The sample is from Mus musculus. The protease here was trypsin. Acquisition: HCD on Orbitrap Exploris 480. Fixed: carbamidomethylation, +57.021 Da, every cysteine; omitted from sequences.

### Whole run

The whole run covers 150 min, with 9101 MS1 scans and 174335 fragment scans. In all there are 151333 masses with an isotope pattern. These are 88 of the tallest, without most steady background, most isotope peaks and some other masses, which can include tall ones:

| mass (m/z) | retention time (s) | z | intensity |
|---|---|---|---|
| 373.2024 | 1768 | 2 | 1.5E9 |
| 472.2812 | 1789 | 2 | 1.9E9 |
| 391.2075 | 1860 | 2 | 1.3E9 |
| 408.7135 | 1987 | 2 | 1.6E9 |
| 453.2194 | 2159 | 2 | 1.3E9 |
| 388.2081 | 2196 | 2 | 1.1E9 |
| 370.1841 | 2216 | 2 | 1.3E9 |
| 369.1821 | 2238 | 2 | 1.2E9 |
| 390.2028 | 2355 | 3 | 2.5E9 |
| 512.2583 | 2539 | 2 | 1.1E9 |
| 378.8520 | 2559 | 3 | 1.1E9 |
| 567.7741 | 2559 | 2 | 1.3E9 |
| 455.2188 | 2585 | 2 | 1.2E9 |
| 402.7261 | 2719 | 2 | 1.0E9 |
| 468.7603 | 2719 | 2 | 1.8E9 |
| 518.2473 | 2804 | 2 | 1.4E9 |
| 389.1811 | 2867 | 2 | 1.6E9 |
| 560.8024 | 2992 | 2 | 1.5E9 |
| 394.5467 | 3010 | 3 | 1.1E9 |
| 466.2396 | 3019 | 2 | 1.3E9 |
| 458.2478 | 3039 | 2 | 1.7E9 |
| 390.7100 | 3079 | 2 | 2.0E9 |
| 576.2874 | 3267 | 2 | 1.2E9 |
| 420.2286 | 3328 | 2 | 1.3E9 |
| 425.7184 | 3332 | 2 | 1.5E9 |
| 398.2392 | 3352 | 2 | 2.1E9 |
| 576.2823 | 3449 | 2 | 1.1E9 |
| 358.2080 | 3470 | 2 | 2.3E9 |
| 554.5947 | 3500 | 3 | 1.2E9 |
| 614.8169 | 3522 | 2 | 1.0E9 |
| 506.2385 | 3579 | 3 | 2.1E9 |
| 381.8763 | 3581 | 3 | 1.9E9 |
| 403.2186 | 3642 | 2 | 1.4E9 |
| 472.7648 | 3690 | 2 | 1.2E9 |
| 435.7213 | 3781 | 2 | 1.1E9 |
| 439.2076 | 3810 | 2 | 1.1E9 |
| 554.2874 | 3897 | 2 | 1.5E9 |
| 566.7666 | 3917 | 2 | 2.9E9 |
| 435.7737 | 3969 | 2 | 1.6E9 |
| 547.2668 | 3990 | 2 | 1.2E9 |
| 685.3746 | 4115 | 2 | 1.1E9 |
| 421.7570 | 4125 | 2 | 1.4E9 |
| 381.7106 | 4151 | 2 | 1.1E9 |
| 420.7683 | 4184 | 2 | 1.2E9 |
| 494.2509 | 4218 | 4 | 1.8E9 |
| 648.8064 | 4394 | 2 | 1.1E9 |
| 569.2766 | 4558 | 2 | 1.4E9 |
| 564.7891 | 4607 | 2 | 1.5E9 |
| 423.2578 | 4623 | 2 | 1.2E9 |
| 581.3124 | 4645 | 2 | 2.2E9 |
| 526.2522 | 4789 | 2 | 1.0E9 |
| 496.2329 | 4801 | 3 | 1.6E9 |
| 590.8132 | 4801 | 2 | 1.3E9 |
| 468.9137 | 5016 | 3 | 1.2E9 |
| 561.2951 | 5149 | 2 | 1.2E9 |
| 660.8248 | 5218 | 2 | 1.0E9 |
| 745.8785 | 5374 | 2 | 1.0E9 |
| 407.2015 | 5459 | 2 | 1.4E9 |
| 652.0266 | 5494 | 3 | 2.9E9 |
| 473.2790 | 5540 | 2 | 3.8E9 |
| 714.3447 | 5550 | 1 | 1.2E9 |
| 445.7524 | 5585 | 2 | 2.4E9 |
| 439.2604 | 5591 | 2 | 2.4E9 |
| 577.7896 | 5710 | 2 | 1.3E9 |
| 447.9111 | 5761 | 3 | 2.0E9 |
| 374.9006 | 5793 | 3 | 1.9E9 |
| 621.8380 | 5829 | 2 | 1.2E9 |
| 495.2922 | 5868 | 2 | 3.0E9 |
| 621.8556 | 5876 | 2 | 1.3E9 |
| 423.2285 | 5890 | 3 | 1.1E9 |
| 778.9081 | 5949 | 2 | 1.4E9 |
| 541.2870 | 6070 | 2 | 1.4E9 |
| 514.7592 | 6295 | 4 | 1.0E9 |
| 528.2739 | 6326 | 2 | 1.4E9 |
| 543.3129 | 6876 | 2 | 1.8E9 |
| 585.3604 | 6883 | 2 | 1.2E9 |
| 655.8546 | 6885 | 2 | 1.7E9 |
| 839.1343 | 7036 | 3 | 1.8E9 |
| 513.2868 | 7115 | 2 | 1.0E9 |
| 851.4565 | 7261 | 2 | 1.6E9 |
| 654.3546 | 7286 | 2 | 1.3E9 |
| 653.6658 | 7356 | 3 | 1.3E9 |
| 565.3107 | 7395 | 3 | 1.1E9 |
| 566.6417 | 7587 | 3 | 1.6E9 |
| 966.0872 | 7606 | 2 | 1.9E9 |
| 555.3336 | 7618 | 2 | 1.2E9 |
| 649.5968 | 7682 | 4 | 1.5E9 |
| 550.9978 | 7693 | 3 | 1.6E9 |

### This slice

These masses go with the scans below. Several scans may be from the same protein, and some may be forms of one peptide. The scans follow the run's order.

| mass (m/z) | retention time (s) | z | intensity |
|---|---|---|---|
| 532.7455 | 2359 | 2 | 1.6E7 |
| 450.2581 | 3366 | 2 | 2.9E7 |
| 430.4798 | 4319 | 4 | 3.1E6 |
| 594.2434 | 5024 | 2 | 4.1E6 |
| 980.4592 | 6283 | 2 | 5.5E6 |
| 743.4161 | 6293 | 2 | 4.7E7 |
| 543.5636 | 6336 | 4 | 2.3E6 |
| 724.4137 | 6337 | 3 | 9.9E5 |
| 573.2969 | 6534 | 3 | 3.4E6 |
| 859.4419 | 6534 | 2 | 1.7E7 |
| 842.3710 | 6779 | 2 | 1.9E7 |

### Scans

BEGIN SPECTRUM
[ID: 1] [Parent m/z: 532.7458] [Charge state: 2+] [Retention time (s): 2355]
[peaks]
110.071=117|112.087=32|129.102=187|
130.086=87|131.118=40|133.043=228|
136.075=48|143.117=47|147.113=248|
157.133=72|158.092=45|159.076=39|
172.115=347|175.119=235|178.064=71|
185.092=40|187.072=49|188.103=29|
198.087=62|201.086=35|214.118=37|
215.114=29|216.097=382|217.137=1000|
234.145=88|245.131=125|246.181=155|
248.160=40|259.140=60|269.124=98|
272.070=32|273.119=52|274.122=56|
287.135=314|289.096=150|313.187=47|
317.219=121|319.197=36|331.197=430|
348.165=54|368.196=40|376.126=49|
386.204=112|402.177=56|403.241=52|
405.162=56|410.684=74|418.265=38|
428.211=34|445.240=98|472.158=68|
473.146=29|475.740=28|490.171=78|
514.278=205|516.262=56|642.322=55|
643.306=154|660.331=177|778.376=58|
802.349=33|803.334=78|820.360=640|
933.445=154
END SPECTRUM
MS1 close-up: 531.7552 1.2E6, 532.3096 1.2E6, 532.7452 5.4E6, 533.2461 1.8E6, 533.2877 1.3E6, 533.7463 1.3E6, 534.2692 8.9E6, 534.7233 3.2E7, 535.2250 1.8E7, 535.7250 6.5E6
Leading candidate: MLCQSNPSK, 0.99
Source protein: R86 (Serpinb9b, Q9DAV6)
Peak labels:
147.113 y1
234.145 y2
331.197 y3
445.240 y4
660.331 y6
820.360 y7
410.684 y7^2
933.445 y8
245.131 b2
405.162 b3
129.102 y1-18
130.086 y1-17
313.187 y3-18
428.211 y4-17
214.118 y4-18^2
642.322 y6-18
643.306 y6-17
802.349 y7-18
803.334 y7-17
217.137 a2
185.092 int PS
188.103 int QS-28
198.087 int QS-18
216.097 int QS
274.122 int LC
289.096 int CQ
376.126 int CQS
402.177 int LCQ
490.171 int CQSN
133.043 imm C(cam)

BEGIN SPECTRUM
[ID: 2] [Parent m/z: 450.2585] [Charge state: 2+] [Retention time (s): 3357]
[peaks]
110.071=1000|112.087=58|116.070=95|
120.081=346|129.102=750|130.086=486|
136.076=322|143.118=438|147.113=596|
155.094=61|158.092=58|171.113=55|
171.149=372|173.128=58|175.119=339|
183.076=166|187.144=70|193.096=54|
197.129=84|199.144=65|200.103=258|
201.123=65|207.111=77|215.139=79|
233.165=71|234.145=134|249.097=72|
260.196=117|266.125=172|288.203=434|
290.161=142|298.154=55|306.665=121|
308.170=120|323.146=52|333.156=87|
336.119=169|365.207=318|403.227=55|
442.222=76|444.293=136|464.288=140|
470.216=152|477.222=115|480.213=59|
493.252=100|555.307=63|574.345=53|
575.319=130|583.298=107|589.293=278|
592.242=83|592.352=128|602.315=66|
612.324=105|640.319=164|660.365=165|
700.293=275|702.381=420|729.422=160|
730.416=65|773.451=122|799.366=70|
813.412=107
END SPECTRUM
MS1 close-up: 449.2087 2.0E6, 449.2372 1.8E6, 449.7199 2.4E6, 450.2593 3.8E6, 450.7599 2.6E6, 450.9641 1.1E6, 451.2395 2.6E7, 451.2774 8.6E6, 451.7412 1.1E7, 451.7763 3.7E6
Leading candidate: GIHQGFLK, 0.99
Source protein: R86 (Serpinb9b, Q9DAV6)
Peak labels:
147.113 y1
260.196 y2
464.288 y4
592.352 y5
365.207 y6^2
171.113 b2
308.170 b3
493.252 b5
640.319 b6
129.102 y1-18
130.086 y1-17
575.319 y5-17
290.161 b3-18
143.118 a2
612.324 a6
323.146 int HQG
333.156 int QGF
470.216 int HQGF
110.071 imm H
120.081 imm F

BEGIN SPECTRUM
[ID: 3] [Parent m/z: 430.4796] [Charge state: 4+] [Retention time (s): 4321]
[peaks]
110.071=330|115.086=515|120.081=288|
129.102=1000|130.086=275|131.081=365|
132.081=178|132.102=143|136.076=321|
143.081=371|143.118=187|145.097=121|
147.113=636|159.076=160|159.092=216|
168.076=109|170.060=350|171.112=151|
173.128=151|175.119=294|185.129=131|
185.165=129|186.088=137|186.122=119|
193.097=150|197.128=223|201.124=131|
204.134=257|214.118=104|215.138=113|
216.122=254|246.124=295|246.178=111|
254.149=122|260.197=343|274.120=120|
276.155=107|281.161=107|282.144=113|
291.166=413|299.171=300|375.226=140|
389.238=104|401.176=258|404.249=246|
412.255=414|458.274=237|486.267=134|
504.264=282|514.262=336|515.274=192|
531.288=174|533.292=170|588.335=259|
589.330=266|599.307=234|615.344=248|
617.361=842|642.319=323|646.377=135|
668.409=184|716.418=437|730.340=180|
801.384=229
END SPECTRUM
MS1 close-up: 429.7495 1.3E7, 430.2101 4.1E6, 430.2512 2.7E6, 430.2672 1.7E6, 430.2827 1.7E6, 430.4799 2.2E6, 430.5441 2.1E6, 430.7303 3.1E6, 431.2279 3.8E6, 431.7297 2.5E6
Leading candidate: WANGLHDEKPLSVPR, 0.75; WIWSRESQKEIEK, 0.10
Different peptides fit this precursor.
Source protein: Transmembrane protein 161A (Tmem161a, Q8VCA6), if the peptide is right
Peak labels under the best match:
175.119 y1
186.122 y3^2
458.274 y4
668.409 y6
589.330 y10^2
110.071 imm H
159.092 imm W

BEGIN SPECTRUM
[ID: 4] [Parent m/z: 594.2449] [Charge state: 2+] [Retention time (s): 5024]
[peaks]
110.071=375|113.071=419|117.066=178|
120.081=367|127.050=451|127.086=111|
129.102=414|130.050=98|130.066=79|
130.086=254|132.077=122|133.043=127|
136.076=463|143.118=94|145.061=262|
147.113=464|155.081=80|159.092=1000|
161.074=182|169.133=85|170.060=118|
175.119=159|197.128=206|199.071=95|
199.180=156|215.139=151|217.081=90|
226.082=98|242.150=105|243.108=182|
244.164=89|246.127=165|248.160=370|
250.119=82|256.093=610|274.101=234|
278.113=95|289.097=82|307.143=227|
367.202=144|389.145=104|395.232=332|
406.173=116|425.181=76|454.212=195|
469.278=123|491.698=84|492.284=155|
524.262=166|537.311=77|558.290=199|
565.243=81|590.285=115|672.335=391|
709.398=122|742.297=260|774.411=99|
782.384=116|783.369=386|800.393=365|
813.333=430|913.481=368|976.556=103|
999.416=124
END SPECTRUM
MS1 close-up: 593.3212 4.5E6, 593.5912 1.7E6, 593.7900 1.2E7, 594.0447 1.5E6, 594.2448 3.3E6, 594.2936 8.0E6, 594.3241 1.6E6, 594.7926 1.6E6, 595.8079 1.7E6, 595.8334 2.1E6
Leading candidate: GMWACQFCK, 0.99
Source protein: R86 (Serpinb9b, Q9DAV6)
Peak labels:
147.113 y1
307.143 y2
454.212 y3
742.297 y5
813.333 y6
999.416 y7
129.102 y1-18
130.086 y1-17
565.243 y4-17
491.698 y7-17^2
161.074 a2
120.081 imm F
133.043 imm C(cam)
159.092 imm W

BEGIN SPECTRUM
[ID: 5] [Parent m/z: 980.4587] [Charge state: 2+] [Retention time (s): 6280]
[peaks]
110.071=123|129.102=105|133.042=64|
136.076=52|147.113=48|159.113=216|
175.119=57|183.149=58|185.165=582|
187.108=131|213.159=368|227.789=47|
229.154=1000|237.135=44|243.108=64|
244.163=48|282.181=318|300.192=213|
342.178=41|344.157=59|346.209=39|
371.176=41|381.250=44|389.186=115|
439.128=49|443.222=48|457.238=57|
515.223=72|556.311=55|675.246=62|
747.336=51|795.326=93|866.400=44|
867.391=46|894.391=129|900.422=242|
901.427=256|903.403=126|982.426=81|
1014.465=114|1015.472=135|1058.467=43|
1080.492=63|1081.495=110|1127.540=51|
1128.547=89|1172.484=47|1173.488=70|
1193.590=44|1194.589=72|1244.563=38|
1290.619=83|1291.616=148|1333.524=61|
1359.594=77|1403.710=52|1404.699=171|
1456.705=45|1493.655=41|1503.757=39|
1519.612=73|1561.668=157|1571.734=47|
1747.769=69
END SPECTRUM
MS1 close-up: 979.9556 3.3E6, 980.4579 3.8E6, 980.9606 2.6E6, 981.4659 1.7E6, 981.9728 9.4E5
Leading candidate: IVSVGDDQ(+0.98)EIHVYDCPI, 0.70; IVSVGDDQEIHVYDCPI as its M+1 isotope, 0.10
The extra dalton could be deamidation or an isotope peak.
Source protein: Superkiller complex protein 8 (Skic8, Q9ERF3), if the peptide is right
Peak labels under the best match:
229.154 y2
389.186 y3
903.403 y7
1561.668 y13
1747.769 y15
213.159 b2
300.192 b3
1456.705 b13
1571.734 b14
371.176 y3-18
1127.540 y9-18
282.181 b3-18
381.250 b4-18
185.165 a2
159.113 int VS-28
187.108 int VS
237.135 int HV
439.128 int YDC
515.223 int HVYD
110.071 imm H
133.042 imm C(cam)
136.076 imm Y

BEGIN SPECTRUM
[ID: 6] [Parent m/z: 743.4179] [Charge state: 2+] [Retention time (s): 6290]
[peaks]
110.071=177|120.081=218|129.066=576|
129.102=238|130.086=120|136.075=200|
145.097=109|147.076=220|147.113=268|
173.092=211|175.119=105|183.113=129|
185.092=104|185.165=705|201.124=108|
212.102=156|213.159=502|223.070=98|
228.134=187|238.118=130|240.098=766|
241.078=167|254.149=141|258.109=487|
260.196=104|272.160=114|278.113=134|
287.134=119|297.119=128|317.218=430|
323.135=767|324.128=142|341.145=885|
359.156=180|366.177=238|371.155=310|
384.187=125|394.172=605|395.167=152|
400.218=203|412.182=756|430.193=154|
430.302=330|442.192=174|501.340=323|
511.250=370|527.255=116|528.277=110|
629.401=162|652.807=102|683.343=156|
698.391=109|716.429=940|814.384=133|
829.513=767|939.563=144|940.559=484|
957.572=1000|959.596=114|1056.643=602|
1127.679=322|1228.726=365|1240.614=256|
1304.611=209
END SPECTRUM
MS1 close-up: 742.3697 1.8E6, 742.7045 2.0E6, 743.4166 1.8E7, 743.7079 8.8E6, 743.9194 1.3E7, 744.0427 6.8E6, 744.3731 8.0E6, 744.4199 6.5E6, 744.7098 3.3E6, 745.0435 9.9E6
Leading candidate: EQTAVQISQALGLK, 0.99
Source protein: R86 (Serpinb9b, Q9DAV6)
Peak labels:
147.113 y1
260.196 y2
317.218 y3
430.302 y4
501.340 y5
629.401 y6
716.429 y7
829.513 y8
957.572 y9
1056.643 y10
1127.679 y11
1228.726 y12
258.109 b2
359.156 b3
430.193 b4
129.102 y1-18
130.086 y1-17
939.563 y9-18
240.098 b2-18
341.145 b3-18
412.182 b4-18
511.250 b5-18
145.097 int TA-28
173.092 int TA
183.113 int IS-18
201.124 int IS
228.134 int VQ
254.149 int TAV-18
272.160 int TAV
287.134 int SQA
400.218 int QTAV

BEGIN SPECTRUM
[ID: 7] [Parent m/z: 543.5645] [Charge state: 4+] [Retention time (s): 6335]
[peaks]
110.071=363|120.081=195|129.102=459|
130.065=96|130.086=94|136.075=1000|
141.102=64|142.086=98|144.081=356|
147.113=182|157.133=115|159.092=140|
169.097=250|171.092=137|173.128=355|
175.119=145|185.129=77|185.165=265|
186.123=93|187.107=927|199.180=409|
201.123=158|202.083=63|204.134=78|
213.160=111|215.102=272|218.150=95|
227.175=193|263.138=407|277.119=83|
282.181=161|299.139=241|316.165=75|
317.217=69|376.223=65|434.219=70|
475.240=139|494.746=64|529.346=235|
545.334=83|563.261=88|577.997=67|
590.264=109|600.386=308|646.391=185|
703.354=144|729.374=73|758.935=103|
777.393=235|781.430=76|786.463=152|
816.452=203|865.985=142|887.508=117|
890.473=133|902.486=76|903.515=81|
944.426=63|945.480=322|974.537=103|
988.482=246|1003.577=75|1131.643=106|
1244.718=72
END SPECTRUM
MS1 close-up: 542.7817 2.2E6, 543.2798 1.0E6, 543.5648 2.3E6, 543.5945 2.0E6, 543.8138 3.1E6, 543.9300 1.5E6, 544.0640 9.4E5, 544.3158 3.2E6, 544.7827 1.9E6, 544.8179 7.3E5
Leading candidate: DVIIVDSGKIEVEKPFAIAK, 0.99
Source protein: Peptidyl-prolyl cis-trans isomerase B (Ppib, P24369)
Peak labels:
147.113 y1
218.150 y2
646.391 y6
903.515 y8
1131.643 y10
1244.718 y11
758.935 y14^2
816.452 y15^2
865.985 y16^2
215.102 b2
129.102 y1-18
130.086 y1-17
201.123 y2-17
187.107 a2
316.165 int PFA
120.081 imm F
Probably mixed in: YYNSIGDIIDHYR/3 at m/z 543.59, with y1 175.119, y3 475.240, y4 590.264, y5 703.354, y8 988.482

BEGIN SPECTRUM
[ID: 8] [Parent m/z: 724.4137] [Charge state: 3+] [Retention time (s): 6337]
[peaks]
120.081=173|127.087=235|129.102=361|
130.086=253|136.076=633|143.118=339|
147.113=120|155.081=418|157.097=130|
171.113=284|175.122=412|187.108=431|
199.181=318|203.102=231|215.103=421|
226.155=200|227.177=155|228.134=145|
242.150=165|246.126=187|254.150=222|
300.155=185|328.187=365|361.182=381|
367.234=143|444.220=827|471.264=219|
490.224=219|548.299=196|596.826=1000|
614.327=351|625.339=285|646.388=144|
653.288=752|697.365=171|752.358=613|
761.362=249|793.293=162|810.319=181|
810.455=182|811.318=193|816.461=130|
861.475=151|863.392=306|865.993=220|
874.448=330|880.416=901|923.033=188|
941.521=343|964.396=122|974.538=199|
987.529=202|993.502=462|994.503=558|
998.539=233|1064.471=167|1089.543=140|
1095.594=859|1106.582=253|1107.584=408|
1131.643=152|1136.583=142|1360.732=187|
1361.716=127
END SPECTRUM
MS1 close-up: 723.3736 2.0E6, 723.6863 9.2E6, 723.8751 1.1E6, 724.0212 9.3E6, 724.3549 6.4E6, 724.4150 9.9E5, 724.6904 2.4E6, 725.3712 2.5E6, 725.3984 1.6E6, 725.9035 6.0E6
The same neutral mass as scan 7, in a different charge state and at about the same time. Shared peaks include that scan's b2, y1, y6, y10, y15^2 and y16^2.
Leading candidate: DVIIVDSGKIEVEKPFAIAK, 0.90
Source protein: Peptidyl-prolyl cis-trans isomerase B (Ppib, P24369)
Peak labels:
147.113 y1
646.388 y6
1131.643 y10
816.461 y15^2
865.993 y16^2
215.103 b2
328.187 b3
129.102 y1-18
130.086 y1-17
187.108 a2
120.081 imm F
Probably mixed in: AVEYLLM(+15.99)GIPGDR/2 at m/z 725.37, with b2 171.113, b3 300.155, y4 444.220, y6 614.327, y7 761.362, y8 874.448, y9 987.529

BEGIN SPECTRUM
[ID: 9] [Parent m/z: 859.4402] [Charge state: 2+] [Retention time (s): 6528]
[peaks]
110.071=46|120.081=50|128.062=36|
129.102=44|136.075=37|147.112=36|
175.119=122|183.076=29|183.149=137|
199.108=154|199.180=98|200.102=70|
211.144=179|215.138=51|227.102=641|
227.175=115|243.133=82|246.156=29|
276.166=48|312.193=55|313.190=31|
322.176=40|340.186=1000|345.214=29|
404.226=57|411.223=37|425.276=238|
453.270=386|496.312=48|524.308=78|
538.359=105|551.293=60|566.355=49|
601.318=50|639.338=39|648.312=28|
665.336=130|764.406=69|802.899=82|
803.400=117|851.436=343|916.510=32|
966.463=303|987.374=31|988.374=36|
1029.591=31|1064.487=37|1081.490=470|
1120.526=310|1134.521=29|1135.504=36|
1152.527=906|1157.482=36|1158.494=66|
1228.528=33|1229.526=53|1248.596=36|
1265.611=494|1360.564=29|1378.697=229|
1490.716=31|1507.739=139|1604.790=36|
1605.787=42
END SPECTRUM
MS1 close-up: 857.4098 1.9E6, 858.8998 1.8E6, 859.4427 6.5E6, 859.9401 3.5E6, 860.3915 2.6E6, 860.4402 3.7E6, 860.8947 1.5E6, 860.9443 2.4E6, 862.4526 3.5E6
Leading candidate: IPELLADDSVNFQTR, 0.99
Source protein: R86 (Serpinb9b, Q9DAV6)
Peak labels:
175.119 y1
276.166 y2
404.226 y3
551.293 y4
665.336 y5
764.406 y6
851.436 y7
966.463 y8
1081.490 y9
1152.527 y10
1265.611 y11
1378.697 y12
1507.739 y13
1604.790 y14
802.899 y14^2
211.144 b2
340.186 b3
453.270 b4
566.355 b5
648.312 y5-17
1134.521 y10-18
1135.504 y10-17
1248.596 y11-17
1490.716 y13-17
322.176 b3-18
183.149 a2
312.193 a3
425.276 a4
538.359 a5
199.108 int PE-28
199.180 int LL-28
215.138 int EL-28
227.102 int PE
227.175 int LL
243.133 int EL
524.308 int PELLA
639.338 int PELLAD
120.081 imm F
803.400 y14^2 iso1
1605.787 y14 iso1

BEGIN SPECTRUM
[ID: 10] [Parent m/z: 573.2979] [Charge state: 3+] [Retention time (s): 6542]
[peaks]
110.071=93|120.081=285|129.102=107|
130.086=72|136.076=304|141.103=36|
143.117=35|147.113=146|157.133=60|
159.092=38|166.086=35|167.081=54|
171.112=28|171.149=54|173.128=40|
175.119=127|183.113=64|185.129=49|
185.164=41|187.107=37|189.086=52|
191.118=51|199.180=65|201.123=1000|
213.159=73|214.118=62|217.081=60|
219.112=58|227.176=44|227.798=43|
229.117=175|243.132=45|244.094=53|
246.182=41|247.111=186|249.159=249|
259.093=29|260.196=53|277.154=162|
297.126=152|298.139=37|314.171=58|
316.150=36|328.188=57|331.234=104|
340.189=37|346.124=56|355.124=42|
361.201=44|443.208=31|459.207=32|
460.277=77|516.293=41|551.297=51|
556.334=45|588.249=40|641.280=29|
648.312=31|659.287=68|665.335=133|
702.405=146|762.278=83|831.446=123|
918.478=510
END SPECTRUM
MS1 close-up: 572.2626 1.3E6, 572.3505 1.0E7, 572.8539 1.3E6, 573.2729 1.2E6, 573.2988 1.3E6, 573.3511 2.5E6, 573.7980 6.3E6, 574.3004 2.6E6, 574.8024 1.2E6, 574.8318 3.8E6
The same neutral mass as scan 9, in a different charge state and at about the same time. Shared peaks include scan 9's b3, y1, y4 and y5.
Leading candidate: IPELLADDSVNFQTR, 0.90
Source protein: R86 (Serpinb9b, Q9DAV6)
Peak labels:
175.119 y1
551.297 y4
665.335 y5
340.189 b3
648.312 y5-17
120.081 imm F

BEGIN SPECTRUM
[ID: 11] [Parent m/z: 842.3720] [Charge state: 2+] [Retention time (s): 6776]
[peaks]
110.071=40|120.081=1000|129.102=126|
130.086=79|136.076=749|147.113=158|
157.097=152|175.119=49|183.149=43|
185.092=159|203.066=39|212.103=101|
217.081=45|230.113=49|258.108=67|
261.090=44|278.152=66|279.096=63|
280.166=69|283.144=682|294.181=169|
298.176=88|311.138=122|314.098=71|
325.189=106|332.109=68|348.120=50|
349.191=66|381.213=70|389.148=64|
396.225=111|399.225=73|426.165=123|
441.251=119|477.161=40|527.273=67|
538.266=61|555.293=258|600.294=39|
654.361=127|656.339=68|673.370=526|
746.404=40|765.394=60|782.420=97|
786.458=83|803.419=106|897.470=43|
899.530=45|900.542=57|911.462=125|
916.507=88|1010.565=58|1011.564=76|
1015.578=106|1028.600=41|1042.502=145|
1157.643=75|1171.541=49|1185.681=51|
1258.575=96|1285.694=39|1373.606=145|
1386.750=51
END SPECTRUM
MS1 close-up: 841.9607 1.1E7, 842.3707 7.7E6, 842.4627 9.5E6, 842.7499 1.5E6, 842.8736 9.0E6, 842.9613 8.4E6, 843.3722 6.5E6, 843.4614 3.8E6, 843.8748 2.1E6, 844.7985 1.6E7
Leading candidate: FYDSEMEQVNFFK, 0.99
Source protein: R86 (Serpinb9b, Q9DAV6)
Peak labels:
147.113 y1
294.181 y2
441.251 y3
555.293 y4
654.361 y5
782.420 y6
911.462 y7
1042.502 y8
1171.541 y9
1258.575 y10
1373.606 y11
311.138 b2
426.165 b3
129.102 y1-18
130.086 y1-17
538.266 y4-17
765.394 y6-17
283.144 a2
203.066 int DS
217.081 int SE
230.113 int EQ-28
258.108 int EQ
261.090 int EM
279.096 int YD
314.098 int DSE-18
332.109 int DSE
348.120 int SEM
389.148 int MEQ
477.161 int SEME
120.081 imm F
136.076 imm Y
Probably mixed in: SPLTQEQLIPNLAMK/2 at m/z 841.96, with b2 185.092, y2 278.152, b3 298.176, y3 349.191, b4 399.225, y6 673.370, y7 786.458, b8 897.470

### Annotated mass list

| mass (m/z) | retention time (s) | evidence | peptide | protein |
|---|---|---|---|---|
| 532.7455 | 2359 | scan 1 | MLCQSNPSK | Serpinb9b |
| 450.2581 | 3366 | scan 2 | GIHQGFLK | Serpinb9b |
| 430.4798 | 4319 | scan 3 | WANGLHDEKPLSVPR (uncertain) | Tmem161a, if the peptide is right |
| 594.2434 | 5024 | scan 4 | GMWACQFCK | Serpinb9b |
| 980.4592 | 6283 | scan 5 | IVSVGDDQ(+0.98)EIHVYDCPI (uncertain) | Skic8, if the peptide is right |
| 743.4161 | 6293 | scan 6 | EQTAVQISQALGLK | Serpinb9b |
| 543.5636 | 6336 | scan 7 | DVIIVDSGKIEVEKPFAIAK | Ppib |
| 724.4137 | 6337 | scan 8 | DVIIVDSGKIEVEKPFAIAK | Ppib |
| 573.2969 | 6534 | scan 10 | IPELLADDSVNFQTR | Serpinb9b |
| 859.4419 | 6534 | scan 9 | IPELLADDSVNFQTR | Serpinb9b |
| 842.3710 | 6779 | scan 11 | FYDSEMEQVNFFK | Serpinb9b |

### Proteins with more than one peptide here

- Scans 1, 2, 4, 6, 9, 10 and 11: 6 peptides of R86 (Serpinb9b, Q9DAV6). These scans cover residues 18-26, 48-61, 65-72, 111-123, 144-158 and 169-177 of its 377 residues.